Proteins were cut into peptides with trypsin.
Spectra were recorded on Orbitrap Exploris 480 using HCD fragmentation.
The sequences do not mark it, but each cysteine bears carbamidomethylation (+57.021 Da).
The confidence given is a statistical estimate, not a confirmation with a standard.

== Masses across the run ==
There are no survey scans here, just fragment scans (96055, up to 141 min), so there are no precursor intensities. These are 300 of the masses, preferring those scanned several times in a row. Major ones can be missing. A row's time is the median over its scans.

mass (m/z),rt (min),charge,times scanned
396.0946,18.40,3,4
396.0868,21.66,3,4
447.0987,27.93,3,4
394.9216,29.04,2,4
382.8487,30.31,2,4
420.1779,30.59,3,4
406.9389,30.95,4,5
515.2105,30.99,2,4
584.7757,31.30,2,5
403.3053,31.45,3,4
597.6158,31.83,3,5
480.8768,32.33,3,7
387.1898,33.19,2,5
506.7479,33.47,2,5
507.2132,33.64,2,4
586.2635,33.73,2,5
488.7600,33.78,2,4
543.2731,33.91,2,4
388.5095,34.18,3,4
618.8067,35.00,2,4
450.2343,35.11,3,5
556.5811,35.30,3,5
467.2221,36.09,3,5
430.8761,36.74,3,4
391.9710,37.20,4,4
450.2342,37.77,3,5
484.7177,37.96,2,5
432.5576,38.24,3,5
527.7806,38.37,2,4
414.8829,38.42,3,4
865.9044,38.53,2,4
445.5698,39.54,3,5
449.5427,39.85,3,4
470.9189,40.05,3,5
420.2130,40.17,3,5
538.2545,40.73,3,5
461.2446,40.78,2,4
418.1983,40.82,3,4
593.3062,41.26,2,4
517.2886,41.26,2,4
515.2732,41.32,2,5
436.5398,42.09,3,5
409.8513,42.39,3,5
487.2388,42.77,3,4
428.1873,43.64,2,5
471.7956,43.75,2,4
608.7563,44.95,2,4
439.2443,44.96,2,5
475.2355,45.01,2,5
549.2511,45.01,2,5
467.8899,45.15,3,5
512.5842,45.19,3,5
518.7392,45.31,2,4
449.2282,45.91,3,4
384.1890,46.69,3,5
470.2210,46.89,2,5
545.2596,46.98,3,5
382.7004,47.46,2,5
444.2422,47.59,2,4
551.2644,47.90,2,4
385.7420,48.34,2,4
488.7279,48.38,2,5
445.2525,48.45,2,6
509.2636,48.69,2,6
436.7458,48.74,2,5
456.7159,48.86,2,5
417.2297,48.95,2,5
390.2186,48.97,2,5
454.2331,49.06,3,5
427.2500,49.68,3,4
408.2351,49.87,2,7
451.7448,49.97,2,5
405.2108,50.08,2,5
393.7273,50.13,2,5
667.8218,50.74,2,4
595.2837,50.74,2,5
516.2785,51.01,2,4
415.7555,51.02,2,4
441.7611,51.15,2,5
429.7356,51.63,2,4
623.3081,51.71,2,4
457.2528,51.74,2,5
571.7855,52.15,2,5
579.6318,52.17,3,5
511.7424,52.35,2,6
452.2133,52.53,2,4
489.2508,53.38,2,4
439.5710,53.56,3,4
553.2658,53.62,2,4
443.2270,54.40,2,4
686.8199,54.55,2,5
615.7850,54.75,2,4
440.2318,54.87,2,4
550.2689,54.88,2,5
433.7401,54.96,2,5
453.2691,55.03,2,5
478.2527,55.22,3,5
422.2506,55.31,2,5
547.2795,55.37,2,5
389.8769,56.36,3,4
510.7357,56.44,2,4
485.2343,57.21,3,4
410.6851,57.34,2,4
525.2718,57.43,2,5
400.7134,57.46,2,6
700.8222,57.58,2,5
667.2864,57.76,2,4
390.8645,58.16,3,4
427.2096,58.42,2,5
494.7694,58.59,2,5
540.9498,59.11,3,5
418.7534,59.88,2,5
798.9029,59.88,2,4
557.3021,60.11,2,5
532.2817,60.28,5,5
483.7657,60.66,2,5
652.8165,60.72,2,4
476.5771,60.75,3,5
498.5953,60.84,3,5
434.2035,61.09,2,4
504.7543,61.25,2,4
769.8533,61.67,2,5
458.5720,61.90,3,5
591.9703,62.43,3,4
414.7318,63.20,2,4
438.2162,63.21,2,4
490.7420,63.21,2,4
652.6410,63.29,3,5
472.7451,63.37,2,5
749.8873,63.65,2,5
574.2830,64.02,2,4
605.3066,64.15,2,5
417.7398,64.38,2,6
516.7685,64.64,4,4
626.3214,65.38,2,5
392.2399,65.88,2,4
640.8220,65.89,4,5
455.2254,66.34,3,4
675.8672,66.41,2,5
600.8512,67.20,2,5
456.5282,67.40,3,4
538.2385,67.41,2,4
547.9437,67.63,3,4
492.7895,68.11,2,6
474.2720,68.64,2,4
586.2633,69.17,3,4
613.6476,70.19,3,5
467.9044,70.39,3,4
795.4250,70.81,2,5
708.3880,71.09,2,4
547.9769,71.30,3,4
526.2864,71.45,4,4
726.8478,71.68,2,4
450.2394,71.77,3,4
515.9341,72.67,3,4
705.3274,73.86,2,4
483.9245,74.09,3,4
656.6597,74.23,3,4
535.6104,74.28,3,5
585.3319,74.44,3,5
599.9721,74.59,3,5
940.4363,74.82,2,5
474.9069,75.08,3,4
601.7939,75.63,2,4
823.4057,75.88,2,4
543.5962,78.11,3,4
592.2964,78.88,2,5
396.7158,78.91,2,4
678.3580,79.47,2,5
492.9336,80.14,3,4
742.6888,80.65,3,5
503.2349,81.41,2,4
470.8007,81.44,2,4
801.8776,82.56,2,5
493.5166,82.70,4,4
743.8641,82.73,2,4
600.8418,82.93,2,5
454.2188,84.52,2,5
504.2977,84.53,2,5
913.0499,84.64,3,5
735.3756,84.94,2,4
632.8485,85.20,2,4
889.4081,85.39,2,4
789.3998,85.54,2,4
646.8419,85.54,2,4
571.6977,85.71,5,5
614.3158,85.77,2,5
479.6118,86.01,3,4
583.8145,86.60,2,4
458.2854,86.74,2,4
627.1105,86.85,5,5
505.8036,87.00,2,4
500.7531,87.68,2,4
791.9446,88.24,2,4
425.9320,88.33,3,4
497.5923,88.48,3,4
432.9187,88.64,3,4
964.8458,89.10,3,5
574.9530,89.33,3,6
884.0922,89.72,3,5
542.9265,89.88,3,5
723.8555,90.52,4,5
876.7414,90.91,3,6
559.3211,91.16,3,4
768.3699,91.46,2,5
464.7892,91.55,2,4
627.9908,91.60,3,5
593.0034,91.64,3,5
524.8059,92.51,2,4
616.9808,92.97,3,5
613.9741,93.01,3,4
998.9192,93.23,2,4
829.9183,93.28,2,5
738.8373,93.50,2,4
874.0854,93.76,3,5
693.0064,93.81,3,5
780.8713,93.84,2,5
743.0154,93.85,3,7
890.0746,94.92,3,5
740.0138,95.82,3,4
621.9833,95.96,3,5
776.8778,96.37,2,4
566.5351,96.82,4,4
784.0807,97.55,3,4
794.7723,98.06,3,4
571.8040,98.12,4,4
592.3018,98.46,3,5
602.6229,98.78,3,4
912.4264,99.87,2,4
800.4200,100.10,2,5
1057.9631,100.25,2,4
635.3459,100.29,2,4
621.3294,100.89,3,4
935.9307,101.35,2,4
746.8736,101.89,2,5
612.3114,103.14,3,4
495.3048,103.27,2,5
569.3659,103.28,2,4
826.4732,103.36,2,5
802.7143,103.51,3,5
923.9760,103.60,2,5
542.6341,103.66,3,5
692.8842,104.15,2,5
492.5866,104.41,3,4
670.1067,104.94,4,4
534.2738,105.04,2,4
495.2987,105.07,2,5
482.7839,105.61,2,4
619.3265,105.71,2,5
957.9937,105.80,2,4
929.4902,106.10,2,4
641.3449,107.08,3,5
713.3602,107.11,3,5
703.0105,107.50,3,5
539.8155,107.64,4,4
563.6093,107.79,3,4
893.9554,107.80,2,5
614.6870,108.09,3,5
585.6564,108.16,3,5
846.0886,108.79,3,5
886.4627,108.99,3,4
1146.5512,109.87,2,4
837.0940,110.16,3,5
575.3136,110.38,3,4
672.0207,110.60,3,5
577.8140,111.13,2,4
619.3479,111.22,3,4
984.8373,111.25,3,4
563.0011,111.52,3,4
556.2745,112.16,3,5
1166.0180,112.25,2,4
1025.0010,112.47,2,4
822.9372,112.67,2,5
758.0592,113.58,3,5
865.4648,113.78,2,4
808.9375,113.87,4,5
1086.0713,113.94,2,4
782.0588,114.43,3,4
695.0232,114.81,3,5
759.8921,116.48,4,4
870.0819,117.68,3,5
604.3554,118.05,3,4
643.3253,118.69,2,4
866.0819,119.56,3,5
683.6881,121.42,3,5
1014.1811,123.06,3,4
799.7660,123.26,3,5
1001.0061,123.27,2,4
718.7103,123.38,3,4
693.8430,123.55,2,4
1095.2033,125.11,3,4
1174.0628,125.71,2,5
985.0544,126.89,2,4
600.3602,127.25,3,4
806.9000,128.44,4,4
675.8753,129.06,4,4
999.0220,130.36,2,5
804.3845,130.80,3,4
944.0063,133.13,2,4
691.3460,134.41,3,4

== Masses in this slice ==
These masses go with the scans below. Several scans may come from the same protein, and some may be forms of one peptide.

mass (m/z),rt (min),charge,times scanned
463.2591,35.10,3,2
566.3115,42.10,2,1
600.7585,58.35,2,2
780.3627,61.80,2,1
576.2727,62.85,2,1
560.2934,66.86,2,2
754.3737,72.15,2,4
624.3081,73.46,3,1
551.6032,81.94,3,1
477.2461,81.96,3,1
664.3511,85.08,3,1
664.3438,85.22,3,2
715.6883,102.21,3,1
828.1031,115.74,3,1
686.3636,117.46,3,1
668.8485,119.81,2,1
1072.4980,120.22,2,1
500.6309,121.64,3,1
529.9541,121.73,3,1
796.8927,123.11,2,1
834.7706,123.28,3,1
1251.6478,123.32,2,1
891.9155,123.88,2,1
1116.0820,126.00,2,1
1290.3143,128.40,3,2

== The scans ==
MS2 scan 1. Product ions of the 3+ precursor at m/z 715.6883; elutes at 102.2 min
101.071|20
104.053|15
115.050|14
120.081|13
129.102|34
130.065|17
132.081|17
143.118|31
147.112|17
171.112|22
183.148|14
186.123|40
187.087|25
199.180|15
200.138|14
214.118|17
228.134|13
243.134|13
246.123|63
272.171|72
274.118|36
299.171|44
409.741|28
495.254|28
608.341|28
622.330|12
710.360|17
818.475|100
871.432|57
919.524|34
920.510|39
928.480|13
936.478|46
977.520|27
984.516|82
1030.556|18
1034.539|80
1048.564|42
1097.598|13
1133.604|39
Sequences that fit:
* SWGPSLALNHTGLSADDYLK: 60%
From: 2,4-dihydroxydec-2-ene-1,10-dioic acid aldolase (pRL110432, Q1M5V4, Rhizobium johnstonii), if the peptide is right
Identified fragments: 147.112: y1; 936.478: y18++; 274.118: b2; 129.102: y1-H2O; 246.123: a2
Further peaks fit a co-eluting peptide: GLMAKPSGEIIETPIISNFK (3+, m/z 715.72): 171.112: b2; 495.254: y4; 608.341: y5; 818.475: y7; 871.432: b9; 919.524: y8; 984.516: b10; 1048.564: y9; 1097.598: b11

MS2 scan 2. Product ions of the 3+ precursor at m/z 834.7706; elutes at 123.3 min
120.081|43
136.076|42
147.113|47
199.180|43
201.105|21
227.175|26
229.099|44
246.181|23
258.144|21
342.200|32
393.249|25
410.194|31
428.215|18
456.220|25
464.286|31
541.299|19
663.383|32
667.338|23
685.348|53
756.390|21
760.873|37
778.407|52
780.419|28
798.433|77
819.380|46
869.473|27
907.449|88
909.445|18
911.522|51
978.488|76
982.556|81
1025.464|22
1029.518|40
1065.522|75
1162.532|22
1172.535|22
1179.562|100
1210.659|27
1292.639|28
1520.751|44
Sequences that fit:
* LLDAGASGIIAPMINSAEDAQAFVK: 99%
From: 2,4-dihydroxydec-2-ene-1,10-dioic acid aldolase (pRL110432, Q1M5V4, Rhizobium johnstonii)
Identified fragments: 147.113: y1; 246.181: y2; 393.249: y3; 464.286: y4; 663.383: y6; 778.407: y7; 907.449: y8; 978.488: y9; 1065.522: y10; 1179.562: y11; 1292.639: y12; 1520.751: y14; 760.873: y14++; 227.175: b2; 342.200: b3; 541.299: b6; 685.348: b8; 798.433: b9; 911.522: b10; 982.556: b11; 1210.659: b13; 1162.532: y11-NH3; 667.338: b8-H2O; 780.419: b9-H2O; 199.180: a2; 201.105: int. PM-CO; 229.099: int. PM; 258.144: int. SGI; 120.081: immonium F
Further peaks fit a co-eluting peptide: DRNPDAALGDFIADPLPPMDFGR (3+, m/z 834.06): 819.380: y7; 1025.464: b10; 1029.518: y9; 1172.535: b11

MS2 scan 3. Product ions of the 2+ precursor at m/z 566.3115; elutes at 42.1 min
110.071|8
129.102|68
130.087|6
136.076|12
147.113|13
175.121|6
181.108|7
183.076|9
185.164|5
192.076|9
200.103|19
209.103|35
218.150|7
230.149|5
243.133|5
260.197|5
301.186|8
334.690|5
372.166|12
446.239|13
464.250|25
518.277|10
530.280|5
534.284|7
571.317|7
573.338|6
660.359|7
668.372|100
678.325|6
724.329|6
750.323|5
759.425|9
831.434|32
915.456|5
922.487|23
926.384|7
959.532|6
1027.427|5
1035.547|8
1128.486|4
Sequences that fit:
* ATKYPPLGER: 99%
From: 2,4-dihydroxydec-2-ene-1,10-dioic acid aldolase (pRL110432, Q1M5V4, Rhizobium johnstonii)
Identified fragments: 175.121: y1; 571.317: y5; 668.372: y6; 334.690: y6++; 831.434: y7; 959.532: y8; 301.186: b3; 464.250: b4; 446.239: b4-H2O; 136.076: immonium Y
Further peaks fit a co-eluting peptide: AHYVSPSEIK (2+, m/z 565.79): 147.113: y1; 209.103: b2; 260.197: y2; 372.166: b3; 660.359: y6; 759.425: y7; 922.487: y8

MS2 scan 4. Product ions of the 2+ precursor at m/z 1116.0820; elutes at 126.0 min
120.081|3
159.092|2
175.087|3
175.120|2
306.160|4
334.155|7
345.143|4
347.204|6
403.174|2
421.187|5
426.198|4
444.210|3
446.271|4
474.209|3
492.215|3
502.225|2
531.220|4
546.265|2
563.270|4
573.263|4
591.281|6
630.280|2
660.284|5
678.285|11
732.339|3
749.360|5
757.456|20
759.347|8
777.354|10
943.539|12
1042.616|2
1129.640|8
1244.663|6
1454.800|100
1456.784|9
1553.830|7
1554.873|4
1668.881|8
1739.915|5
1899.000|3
Sequences that fit:
* FWSAADVPIDSVWPTIVTAR: 99%
From: SMODS-associated and fused to various effectors domain-containing protein (RL2182, Q1MH92, Rhizobium johnstonii)
Identified fragments: 175.120: y1; 347.204: y3; 446.271: y4; 757.456: y7; 943.539: y8; 1042.616: y9; 1129.640: y10; 1244.663: y11; 1454.800: y13; 1668.881: y15; 1739.915: y16; 334.155: b2; 421.187: b3; 492.215: b4; 563.270: b5; 678.285: b6; 777.354: b7; 403.174: b3-H2O; 474.209: b4-H2O; 660.284: b6-H2O; 759.347: b7-H2O; 306.160: a2; 749.360: a7; 345.143: int. SAAD; 120.081: immonium F; 159.092: immonium W

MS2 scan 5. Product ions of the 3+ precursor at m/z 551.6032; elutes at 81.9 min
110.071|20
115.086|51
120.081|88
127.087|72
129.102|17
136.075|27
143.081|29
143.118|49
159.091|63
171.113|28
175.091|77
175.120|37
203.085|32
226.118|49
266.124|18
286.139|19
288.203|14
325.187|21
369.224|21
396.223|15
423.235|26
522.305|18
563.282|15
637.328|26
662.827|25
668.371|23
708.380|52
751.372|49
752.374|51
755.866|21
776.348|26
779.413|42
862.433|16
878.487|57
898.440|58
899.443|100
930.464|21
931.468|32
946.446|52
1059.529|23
Sequences that fit:
* AAWAGHLGIDEDELR: 99%
From: SMODS-associated and fused to various effectors domain-containing protein (RL2182, Q1MH92, Rhizobium johnstonii)
Identified fragments: 175.120: y1; 288.203: y2; 776.348: y6; 946.446: y8; 1059.529: y9; 662.827: y12++; 755.866: y13++; 143.081: b2; 115.086: a2; 266.124: int. AGH; 286.139: int. GID; 110.071: immonium H; 159.091: immonium W
Further peaks fit a co-eluting peptide: AMFNDVTFR (2+, m/z 550.76): 203.085: b2; 423.235: y3; 522.305: y4; 637.328: y5; 751.372: y6; 898.440: y7

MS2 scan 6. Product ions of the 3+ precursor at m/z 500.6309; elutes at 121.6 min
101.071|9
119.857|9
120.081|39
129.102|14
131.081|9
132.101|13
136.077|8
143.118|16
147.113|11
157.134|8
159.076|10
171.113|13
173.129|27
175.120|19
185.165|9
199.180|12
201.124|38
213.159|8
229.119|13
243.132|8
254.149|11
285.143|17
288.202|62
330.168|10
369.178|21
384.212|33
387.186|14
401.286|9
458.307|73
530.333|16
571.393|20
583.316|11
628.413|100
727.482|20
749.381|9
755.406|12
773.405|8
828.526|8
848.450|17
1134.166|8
Sequences that fit:
* ASLESLATVGLGLIR: 99%
From: Transmembrane protein (RL3702, Q1MCY9, Rhizobium johnstonii)
Identified fragments: 175.120: y1; 288.202: y2; 401.286: y3; 458.307: y4; 571.393: y5; 628.413: y6; 727.482: y7; 828.526: y8; 159.076: b2; 773.405: b8; 254.149: b3-H2O; 131.081: a2; 143.118: int. GL-CO; 171.113: int. GL; 173.129: int. SL-CO; 201.124: int. SL; 243.132: int. LE; 330.168: int. SLE

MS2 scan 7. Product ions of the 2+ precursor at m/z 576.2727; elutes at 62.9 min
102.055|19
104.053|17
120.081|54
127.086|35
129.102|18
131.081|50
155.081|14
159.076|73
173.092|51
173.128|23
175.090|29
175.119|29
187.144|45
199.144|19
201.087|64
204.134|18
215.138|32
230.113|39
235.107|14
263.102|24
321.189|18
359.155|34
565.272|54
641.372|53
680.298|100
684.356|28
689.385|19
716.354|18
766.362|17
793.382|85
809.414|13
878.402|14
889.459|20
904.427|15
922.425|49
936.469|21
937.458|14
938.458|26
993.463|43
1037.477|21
Sequences that fit:
* SAAEIDGFADR: 99%
From: 2,4-dihydroxydec-2-ene-1,10-dioic acid aldolase (pRL110432, Q1M5V4, Rhizobium johnstonii)
Identified fragments: 175.119: y1; 565.272: y5; 680.298: y6; 793.382: y7; 922.425: y8; 993.463: y9; 159.076: b2; 230.113: b3; 359.155: b4; 131.081: a2; 173.092: int. AE-CO; 201.087: int. AE; 102.055: immonium E; 120.081: immonium F

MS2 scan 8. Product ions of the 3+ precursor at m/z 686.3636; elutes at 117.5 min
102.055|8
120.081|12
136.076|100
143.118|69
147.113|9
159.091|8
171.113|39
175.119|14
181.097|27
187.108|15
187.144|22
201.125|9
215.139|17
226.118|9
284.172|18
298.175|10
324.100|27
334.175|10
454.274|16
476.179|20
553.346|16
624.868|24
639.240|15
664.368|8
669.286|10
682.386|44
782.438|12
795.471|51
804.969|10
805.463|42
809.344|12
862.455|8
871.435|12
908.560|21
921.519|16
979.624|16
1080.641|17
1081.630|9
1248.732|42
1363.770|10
Sequences that fit:
* AVYCSLDPATAILEVAVHK: 99%
From: RES domain-containing protein (pRL120084, Q1M519, Rhizobium johnstonii)
Identified fragments: 147.113: y1; 284.172: y2; 454.274: y4; 553.346: y5; 682.386: y6; 795.471: y7; 908.560: y8; 1080.641: y10; 1248.732: y12; 624.868: y12++; 782.438: y15++; 862.455: y16++; 171.113: b2; 334.175: b3; 809.344: b7; 143.118: a2; 201.125: int. SL; 324.100: int. YC; 476.179: int. CSLD; 102.055: immonium E; 136.076: immonium Y

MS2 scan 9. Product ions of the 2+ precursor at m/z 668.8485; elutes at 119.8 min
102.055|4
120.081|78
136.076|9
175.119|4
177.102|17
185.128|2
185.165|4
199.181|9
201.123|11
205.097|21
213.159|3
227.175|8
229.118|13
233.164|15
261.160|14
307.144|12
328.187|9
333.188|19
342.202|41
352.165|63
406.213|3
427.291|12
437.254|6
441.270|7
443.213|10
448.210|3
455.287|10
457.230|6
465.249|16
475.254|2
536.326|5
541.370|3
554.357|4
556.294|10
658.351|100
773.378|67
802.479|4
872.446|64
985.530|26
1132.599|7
Sequences that fit:
* GFFLVDPLDGTR: 99%
From: 3'(2'),5'-bisphosphate nucleotidase CysQ (pssB, Q1MCT9, Rhizobium johnstonii)
Identified fragments: 175.119: y1; 333.188: y3; 448.210: y4; 658.351: y6; 773.378: y7; 872.446: y8; 985.530: y9; 1132.599: y10; 205.097: b2; 352.165: b3; 465.249: b4; 177.102: a2; 437.254: a4; 185.165: int. LV-CO; 201.123: int. LD-CO; 213.159: int. LV; 229.118: int. LD; 233.164: int. FL-CO; 261.160: int. FL; 328.187: int. LVD; 475.254: int. FLVD; 120.081: immonium F

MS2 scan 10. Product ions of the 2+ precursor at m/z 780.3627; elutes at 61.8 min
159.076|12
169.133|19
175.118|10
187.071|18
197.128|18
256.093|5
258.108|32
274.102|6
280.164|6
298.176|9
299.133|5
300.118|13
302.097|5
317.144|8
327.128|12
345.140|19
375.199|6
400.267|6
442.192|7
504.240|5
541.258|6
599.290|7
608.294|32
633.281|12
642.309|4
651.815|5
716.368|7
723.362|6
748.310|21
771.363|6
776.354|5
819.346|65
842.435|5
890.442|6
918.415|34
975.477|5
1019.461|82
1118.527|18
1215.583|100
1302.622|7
Sequences that fit:
* ADASPVTVADEEAER: 99%
From: 3'(2'),5'-bisphosphate nucleotidase CysQ (pssB, Q1MCT9, Rhizobium johnstonii)
Identified fragments: 175.118: y1; 375.199: y3; 504.240: y4; 633.281: y5; 748.310: y6; 819.346: y7; 918.415: y8; 1019.461: y9; 1118.527: y10; 1215.583: y11; 608.294: y11++; 1302.622: y12; 651.815: y12++; 187.071: b2; 258.108: b3; 345.140: b4; 442.192: b5; 541.258: b6; 642.309: b7; 599.290: y11-H2O++; 327.128: b4-H2O; 723.362: b8-H2O; 159.076: a2; 317.144: a4; 771.363: p-H2O++; 169.133: int. PV-CO; 197.128: int. PV; 256.093: int. DAS-H2O; 274.102: int. DAS; 280.164: int. PVT-H2O; 298.176: int. PVT

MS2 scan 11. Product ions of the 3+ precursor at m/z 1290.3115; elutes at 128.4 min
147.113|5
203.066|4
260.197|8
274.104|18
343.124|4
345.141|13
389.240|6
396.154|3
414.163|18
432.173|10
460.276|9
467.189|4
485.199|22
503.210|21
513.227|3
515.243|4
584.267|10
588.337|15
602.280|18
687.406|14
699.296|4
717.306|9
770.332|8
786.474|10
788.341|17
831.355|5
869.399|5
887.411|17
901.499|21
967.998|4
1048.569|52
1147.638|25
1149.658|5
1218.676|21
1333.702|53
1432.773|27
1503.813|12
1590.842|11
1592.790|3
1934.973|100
Sequences that fit: no peptide assigned

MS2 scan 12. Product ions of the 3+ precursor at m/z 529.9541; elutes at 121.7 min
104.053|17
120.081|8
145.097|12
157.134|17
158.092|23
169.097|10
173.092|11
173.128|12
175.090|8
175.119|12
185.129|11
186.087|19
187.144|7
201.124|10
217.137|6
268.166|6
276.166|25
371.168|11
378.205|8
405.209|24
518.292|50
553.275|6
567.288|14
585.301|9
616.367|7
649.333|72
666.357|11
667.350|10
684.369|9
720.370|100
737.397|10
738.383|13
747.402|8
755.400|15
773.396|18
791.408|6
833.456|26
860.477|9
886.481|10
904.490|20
Sequences that fit:
* NANALTVAIAMIETR: 99%
From: 2,4-dihydroxydec-2-ene-1,10-dioic acid aldolase (pRL110432, Q1M5V4, Rhizobium johnstonii)
Identified fragments: 175.119: y1; 276.166: y2; 405.209: y3; 518.292: y4; 649.333: y5; 720.370: y6; 833.456: y7; 904.490: y8; 186.087: b2; 371.168: b4; 585.301: b6; 684.369: b7; 755.400: b8; 886.481: y8-H2O; 567.288: b6-H2O; 666.357: b7-H2O; 738.383: b8-NH3; 158.092: a2; 157.134: int. AL-CO; 173.128: int. TV-CO; 185.129: int. AL; 201.124: int. TV; 104.053: immonium M

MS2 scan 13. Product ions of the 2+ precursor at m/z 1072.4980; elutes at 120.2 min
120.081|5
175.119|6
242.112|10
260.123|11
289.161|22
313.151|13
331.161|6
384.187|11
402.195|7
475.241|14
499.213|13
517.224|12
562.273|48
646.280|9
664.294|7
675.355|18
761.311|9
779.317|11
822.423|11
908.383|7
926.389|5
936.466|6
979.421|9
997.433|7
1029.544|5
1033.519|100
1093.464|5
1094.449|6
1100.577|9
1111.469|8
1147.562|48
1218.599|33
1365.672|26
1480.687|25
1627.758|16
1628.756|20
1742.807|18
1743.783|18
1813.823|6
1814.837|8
Sequences that fit:
* TGTAADFDFANPNFISWGGR: 99%
From: 3'(2'),5'-bisphosphate nucleotidase CysQ (pssB, Q1MCT9, Rhizobium johnstonii)
Identified fragments: 175.119: y1; 289.161: y3; 475.241: y4; 562.273: y5; 675.355: y6; 822.423: y7; 936.466: y8; 1033.519: y9; 1147.562: y10; 1218.599: y11; 1365.672: y12; 1480.687: y13; 1627.758: y14; 1742.807: y15; 1813.823: y16; 260.123: b3; 331.161: b4; 402.195: b5; 517.224: b6; 664.294: b7; 779.317: b8; 926.389: b9; 997.433: b10; 1111.469: b11; 242.112: b3-H2O; 313.151: b4-H2O; 384.187: b5-H2O; 499.213: b6-H2O; 646.280: b7-H2O; 761.311: b8-H2O; 908.383: b9-H2O; 979.421: b10-H2O; 1093.464: b11-H2O; 1094.449: b11-NH3; 120.081: immonium F; 1628.756: y14 isotope; 1814.837: y16 isotope

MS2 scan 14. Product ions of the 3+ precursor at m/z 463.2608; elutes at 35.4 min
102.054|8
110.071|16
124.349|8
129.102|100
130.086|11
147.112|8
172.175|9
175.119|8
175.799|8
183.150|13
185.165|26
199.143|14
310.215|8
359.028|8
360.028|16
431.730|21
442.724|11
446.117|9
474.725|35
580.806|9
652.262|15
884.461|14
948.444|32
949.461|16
Sequences that fit: unassigned

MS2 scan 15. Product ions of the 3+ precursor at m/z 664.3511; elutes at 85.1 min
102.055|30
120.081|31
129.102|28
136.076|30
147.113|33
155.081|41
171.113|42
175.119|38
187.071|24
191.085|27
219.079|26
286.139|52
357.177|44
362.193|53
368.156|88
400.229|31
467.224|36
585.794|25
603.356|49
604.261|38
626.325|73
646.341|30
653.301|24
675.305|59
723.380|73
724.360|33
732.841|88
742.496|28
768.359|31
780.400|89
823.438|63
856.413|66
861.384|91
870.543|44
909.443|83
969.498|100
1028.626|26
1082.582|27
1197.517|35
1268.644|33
Sequences that fit:
* DLVREENLLEGPPEPQR: 90%
From: SMODS-associated and fused to various effectors domain-containing protein (RL2182, Q1MH92, Rhizobium johnstonii)
Identified fragments: 175.119: y1; 400.229: y3; 626.325: y5; 723.380: y6; 362.193: y6++; 780.400: y7; 909.443: y8; 856.413: b7; 969.498: b8; 1082.582: b9; 1268.644: b11; 724.360: b6-H2O; 357.177: int. ENL; 102.055: immonium E

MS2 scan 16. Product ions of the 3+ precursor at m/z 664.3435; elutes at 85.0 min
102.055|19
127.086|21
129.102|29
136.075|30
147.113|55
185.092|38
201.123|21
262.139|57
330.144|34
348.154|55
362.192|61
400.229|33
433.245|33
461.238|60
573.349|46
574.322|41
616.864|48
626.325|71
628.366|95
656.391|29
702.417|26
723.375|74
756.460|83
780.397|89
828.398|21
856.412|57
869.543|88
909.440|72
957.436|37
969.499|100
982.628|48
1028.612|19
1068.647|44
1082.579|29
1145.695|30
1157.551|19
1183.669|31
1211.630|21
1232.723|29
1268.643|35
Same precursor as scan 15 and at about the same time. The peaks in common include that scan's b9, b11, y3, y5, y6, y6++, y7 and y8.
Sequences that fit:
* DLVREENLLEGPPEPQR: 90%
From: SMODS-associated and fused to various effectors domain-containing protein (RL2182, Q1MH92, Rhizobium johnstonii)
Identified fragments: 400.229: y3; 626.325: y5; 723.375: y6; 362.192: y6++; 780.397: y7; 909.440: y8; 856.412: b7; 969.499: b8; 1082.579: b9; 1211.630: b10; 1268.643: b11; 201.123: a2; 102.055: immonium E

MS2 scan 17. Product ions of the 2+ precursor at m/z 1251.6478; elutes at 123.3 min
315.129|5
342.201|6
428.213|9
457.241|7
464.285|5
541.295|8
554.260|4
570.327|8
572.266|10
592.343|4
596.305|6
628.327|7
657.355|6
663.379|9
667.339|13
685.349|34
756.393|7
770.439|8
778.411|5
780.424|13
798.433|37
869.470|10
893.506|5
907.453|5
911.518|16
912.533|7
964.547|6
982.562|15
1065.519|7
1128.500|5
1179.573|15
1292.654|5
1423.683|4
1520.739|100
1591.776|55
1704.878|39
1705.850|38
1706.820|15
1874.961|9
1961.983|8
Same neutral mass as scan 2, at another charge and at about the same time. Shared peaks include scan 2's y4, y6, y7, y8, y10, y11, y12 and y14.
Sequences that fit:
* LLDAGASGIIAPMINSAEDAQAFVK: 99%
From: 2,4-dihydroxydec-2-ene-1,10-dioic acid aldolase (pRL110432, Q1M5V4, Rhizobium johnstonii)
Identified fragments: 464.285: y4; 592.343: y5; 663.379: y6; 778.411: y7; 907.453: y8; 1065.519: y10; 1179.573: y11; 1292.654: y12; 1423.683: y13; 1520.739: y14; 1591.776: y15; 1704.878: y16; 1874.961: y18; 1961.983: y19; 342.201: b3; 541.295: b6; 628.327: b7; 685.349: b8; 798.433: b9; 911.518: b10; 982.562: b11; 667.339: b8-H2O; 780.424: b9-H2O; 893.506: b10-H2O; 964.547: b11-H2O; 657.355: a8; 770.439: a9; 315.129: int. DAQ

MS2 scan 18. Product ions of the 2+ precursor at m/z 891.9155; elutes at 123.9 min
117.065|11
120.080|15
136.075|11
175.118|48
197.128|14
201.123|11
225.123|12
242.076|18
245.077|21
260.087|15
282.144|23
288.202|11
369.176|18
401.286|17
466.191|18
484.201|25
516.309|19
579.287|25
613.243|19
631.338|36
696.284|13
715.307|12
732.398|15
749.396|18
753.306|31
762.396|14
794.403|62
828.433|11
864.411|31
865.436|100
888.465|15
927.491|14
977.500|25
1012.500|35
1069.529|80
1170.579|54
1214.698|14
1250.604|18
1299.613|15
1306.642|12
Sequences that fit:
* [Gln->pyro-Glu]-QIGSDETGFAYDDLIR: 99%
From: SMODS-associated and fused to various effectors domain-containing protein (RL2182, Q1MH92, Rhizobium johnstonii)
Identified fragments: 175.118: y1; 288.202: y2; 401.286: y3; 516.309: y4; 631.338: y5; 794.403: y6; 865.436: y7; 1012.500: y8; 1069.529: y9; 1170.579: y10; 1299.613: y11; 225.123: b2; 282.144: b3; 369.176: b4; 484.201: b5; 613.243: b6; 466.191: b5-H2O; 696.284: b7-H2O; 753.306: b8-H2O; 197.128: a2; 242.076: int. GSD-H2O; 245.077: int. DE; 260.087: int. GSD; 120.080: immonium F; 136.075: immonium Y

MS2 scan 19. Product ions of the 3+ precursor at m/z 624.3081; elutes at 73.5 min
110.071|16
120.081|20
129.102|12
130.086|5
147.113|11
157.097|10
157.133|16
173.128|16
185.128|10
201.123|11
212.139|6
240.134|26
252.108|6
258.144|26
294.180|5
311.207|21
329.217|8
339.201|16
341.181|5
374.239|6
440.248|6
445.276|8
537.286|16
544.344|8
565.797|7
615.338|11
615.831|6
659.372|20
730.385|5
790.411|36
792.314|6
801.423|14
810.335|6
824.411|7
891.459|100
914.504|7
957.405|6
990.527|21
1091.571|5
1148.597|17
Sequences that fit:
* HNSPETGSFLADHAIFK: 99%
From: 3'(2'),5'-bisphosphate nucleotidase CysQ (pssB, Q1MCT9, Rhizobium johnstonii)
Identified fragments: 147.113: y1; 294.180: y2; 730.385: y6; 801.423: y7; 914.504: y8; 1148.597: y10; 252.108: b2; 810.335: b8; 957.405: b9; 129.102: y1-H2O; 130.086: y1-NH3; 565.797: y10-H2O++; 110.071: immonium H; 120.081: immonium F
Further peaks fit a co-eluting peptide: VGTVTMDVAGAVK (2+, m/z 624.34): 157.097: b2; 258.144: b3; 374.239: y4; 445.276: y5; 544.344: y6; 659.372: y7; 790.411: y8; 891.459: y9; 990.527: y10; 1091.571: y11

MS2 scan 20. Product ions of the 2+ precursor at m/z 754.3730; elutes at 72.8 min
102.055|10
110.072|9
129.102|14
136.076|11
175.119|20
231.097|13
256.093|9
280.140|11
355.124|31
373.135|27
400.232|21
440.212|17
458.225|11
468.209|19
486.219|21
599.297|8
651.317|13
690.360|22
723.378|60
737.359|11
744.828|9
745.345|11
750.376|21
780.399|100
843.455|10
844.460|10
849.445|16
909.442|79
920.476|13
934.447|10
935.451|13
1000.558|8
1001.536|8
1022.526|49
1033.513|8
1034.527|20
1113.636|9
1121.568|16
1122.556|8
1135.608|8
Relative to scan 16, the neutral mass is about 483.28 Da lighter. Shared peaks include scan 16's y3, y6, y7 and y8. Moved by the same mass: that scan's b7 to 373.135 (b3 here), b8 to 486.219 (b4 here), b9 to 599.297 (b5 here).
Sequences that fit:
* EENLLEGPPEPQR: 99%
From: SMODS-associated and fused to various effectors domain-containing protein (RL2182, Q1MH92, Rhizobium johnstonii)
Identified fragments: 175.119: y1; 400.232: y3; 723.378: y6; 780.399: y7; 909.442: y8; 1022.526: y9; 1135.608: y10; 373.135: b3; 486.219: b4; 599.297: b5; 355.124: b3-H2O; 468.209: b4-H2O; 102.055: a1; 231.097: a2; 458.225: a4

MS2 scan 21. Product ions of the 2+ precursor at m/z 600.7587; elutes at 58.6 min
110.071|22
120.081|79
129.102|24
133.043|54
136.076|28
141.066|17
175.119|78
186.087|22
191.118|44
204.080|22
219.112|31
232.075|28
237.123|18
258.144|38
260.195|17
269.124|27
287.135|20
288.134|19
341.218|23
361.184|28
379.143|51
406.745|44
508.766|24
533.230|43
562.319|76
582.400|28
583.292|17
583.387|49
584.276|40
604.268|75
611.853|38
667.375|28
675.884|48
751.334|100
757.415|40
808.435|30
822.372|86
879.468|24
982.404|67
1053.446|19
Sequences that fit:
* FACAFAGDGER: 99%
From: 2,4-dihydroxydec-2-ene-1,10-dioic acid aldolase (pRL110432, Q1M5V4, Rhizobium johnstonii)
Identified fragments: 175.119: y1; 361.184: y3; 533.230: y5; 604.268: y6; 751.334: y7; 822.372: y8; 982.404: y9; 1053.446: y10; 219.112: b2; 379.143: b3; 287.135: y2-NH3; 191.118: a2; 204.080: int. AC-CO; 232.075: int. AC; 120.081: immonium F; 133.043: immonium C(cam)

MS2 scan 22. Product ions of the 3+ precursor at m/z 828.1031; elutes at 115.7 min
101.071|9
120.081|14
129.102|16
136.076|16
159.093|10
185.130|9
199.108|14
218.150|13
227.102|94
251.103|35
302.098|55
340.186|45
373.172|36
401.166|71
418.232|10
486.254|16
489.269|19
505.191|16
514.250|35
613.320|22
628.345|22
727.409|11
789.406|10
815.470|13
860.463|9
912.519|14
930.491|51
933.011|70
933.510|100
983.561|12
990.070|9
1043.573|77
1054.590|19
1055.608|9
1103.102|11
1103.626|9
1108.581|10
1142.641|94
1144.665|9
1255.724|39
Sequences that fit:
* DYPEIPVVAEESVAAGKVPDIAGR: 90%
From: 3'(2'),5'-bisphosphate nucleotidase CysQ (pssB, Q1MCT9, Rhizobium johnstonii)
Identified fragments: 628.345: y6; 727.409: y7; 912.519: y9; 983.561: y10; 1054.590: y11; 933.011: y19++; 505.191: b4; 251.103: a2; 136.076: immonium Y; 933.510: y19++ isotope
Further peaks fit a co-eluting peptide: ADDVIVIDNLVAAEAK (2+, m/z 828.45): 218.150: y2; 302.098: b3; 401.166: b4; 489.269: y5; 514.250: b5; 613.320: b6; 930.491: y9; 1043.573: y10; 1142.641: y11; 1255.724: y12

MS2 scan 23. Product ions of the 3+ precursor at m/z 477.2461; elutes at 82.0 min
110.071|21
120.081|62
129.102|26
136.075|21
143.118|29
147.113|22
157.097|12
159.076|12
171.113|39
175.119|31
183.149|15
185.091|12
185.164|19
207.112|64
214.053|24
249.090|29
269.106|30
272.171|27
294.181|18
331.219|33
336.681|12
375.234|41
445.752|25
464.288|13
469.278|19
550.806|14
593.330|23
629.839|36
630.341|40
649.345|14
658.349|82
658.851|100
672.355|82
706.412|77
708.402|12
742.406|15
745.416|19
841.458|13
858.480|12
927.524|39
Sequences that fit:
* SFMHPIDNLSIR: 90%
From: SMODS-associated and fused to various effectors domain-containing protein (RL2182, Q1MH92, Rhizobium johnstonii)
Identified fragments: 175.119: y1; 375.234: y3; 927.524: y8; 207.112: a2; 110.071: immonium H; 120.081: immonium F

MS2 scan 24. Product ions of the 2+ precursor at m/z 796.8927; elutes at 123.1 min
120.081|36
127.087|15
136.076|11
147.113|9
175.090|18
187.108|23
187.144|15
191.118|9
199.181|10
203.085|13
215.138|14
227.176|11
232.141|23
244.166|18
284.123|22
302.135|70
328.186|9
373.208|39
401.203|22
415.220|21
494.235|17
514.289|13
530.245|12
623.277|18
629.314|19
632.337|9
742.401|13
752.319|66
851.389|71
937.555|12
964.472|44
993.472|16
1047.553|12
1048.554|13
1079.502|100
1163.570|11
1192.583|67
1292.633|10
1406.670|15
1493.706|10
Sequences that fit:
* VSDVLDLVEEFDGR: 99%
From: SMODS-associated and fused to various effectors domain-containing protein (RL2182, Q1MH92, Rhizobium johnstonii)
Identified fragments: 232.141: y2; 494.235: y4; 623.277: y5; 752.319: y6; 851.389: y7; 964.472: y8; 1079.502: y9; 1192.583: y10; 1406.670: y12; 1493.706: y13; 187.108: b2; 302.135: b3; 401.203: b4; 514.289: b5; 629.314: b6; 742.401: b7; 284.123: b3-H2O; 373.208: a4; 328.186: int. DVL; 415.220: int. SDVL; 120.081: immonium F

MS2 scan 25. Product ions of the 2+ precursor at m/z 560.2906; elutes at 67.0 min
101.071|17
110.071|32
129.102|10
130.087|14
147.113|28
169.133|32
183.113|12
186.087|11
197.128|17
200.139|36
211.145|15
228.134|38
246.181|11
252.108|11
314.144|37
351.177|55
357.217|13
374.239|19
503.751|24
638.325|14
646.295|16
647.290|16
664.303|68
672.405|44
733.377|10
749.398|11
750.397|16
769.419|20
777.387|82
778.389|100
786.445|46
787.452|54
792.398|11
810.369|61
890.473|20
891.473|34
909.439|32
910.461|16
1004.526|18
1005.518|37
Sequences that fit:
* IPVGDFASASR: 90%
From: 2,4-dihydroxydec-2-ene-1,10-dioic acid aldolase (pRL110432, Q1M5V4, Rhizobium johnstonii)
Identified fragments: 638.325: y6; 810.369: y8; 909.439: y9; 503.751: y10++; 211.145: b2
Further peaks fit a co-eluting peptide: VNHPSEILNIGQQVK (3+, m/z 559.31): 147.113: y1; 246.181: y2; 351.177: b3; 374.239: y3; 664.303: b6; 672.405: y6; 777.387: b7; 786.445: y7; 890.473: b8

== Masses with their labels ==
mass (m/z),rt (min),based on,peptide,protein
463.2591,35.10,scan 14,unknown,-
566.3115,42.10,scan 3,ATKYPPLGER,"2,4-dihydroxydec-2-ene-1,10-dioic acid aldolase (Q1M5V4)"
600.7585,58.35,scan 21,FACAFAGDGER,"2,4-dihydroxydec-2-ene-1,10-dioic acid aldolase (Q1M5V4)"
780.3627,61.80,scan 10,ADASPVTVADEEAER,pssB
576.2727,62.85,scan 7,SAAEIDGFADR,"2,4-dihydroxydec-2-ene-1,10-dioic acid aldolase (Q1M5V4)"
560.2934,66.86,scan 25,IPVGDFASASR,"2,4-dihydroxydec-2-ene-1,10-dioic acid aldolase (Q1M5V4)"
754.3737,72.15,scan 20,EENLLEGPPEPQR,SMODS-associated and fused to various effectors domain-containing protein (Q1MH92)
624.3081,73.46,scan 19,HNSPETGSFLADHAIFK,pssB
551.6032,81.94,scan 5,AAWAGHLGIDEDELR,SMODS-associated and fused to various effectors domain-containing protein (Q1MH92)
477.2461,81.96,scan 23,SFMHPIDNLSIR,SMODS-associated and fused to various effectors domain-containing protein (Q1MH92)
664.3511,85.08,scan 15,DLVREENLLEGPPEPQR,SMODS-associated and fused to various effectors domain-containing protein (Q1MH92)
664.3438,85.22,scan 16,DLVREENLLEGPPEPQR,SMODS-associated and fused to various effectors domain-containing protein (Q1MH92)
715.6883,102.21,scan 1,SWGPSLALNHTGLSADDYLK (uncertain),"2,4-dihydroxydec-2-ene-1,10-dioic acid aldolase (Q1M5V4), if the peptide is right"
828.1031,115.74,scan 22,DYPEIPVVAEESVAAGKVPDIAGR,pssB
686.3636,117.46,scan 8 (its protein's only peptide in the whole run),AVYCSLDPATAILEVAVHK,RES domain-containing protein (Q1M519) (rests on one peptide)
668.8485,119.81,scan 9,GFFLVDPLDGTR,pssB
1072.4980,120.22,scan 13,TGTAADFDFANPNFISWGGR,pssB
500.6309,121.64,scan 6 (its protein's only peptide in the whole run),ASLESLATVGLGLIR,Transmembrane protein (Q1MCY9) (rests on one peptide)
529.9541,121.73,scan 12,NANALTVAIAMIETR,"2,4-dihydroxydec-2-ene-1,10-dioic acid aldolase (Q1M5V4)"
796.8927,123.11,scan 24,VSDVLDLVEEFDGR,SMODS-associated and fused to various effectors domain-containing protein (Q1MH92)
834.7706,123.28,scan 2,LLDAGASGIIAPMINSAEDAQAFVK,"2,4-dihydroxydec-2-ene-1,10-dioic acid aldolase (Q1M5V4)"
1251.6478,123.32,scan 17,LLDAGASGIIAPMINSAEDAQAFVK,"2,4-dihydroxydec-2-ene-1,10-dioic acid aldolase (Q1M5V4)"
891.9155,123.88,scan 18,[Gln->pyro-Glu]-QIGSDETGFAYDDLIR,SMODS-associated and fused to various effectors domain-containing protein (Q1MH92)
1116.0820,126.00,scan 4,FWSAADVPIDSVWPTIVTAR,SMODS-associated and fused to various effectors domain-containing protein (Q1MH92)
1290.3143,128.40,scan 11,unknown,-

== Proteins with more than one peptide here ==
- Scans 2, 3, 7, 12, 17, 21 and 25: 6 peptides of 2,4-dihydroxydec-2-ene-1,10-dioic acid aldolase (pRL110432, Q1M5V4, Rhizobium johnstonii). These scans cover residues 2-12, 76-121, 142-156 and 215-225 of its 263 residues. Scan 1 may belong here too.
- Scans 4, 5, 15, 16, 18, 20, 23 and 24: 7 peptides of SMODS-associated and fused to various effectors domain-containing protein (RL2182, Q1MH92, Rhizobium johnstonii). These scans cover residues 159-173, 206-221, 238-254, 261-286 and 353-372 of its 496 residues.
- Scans 9, 10, 13, 19 and 22: 5 peptides of 3'(2'),5'-bisphosphate nucleotidase CysQ (pssB, Q1MCT9, Rhizobium johnstonii). These scans cover residues 30-44, 53-88, 164-180 and 239-258 of its 265 residues.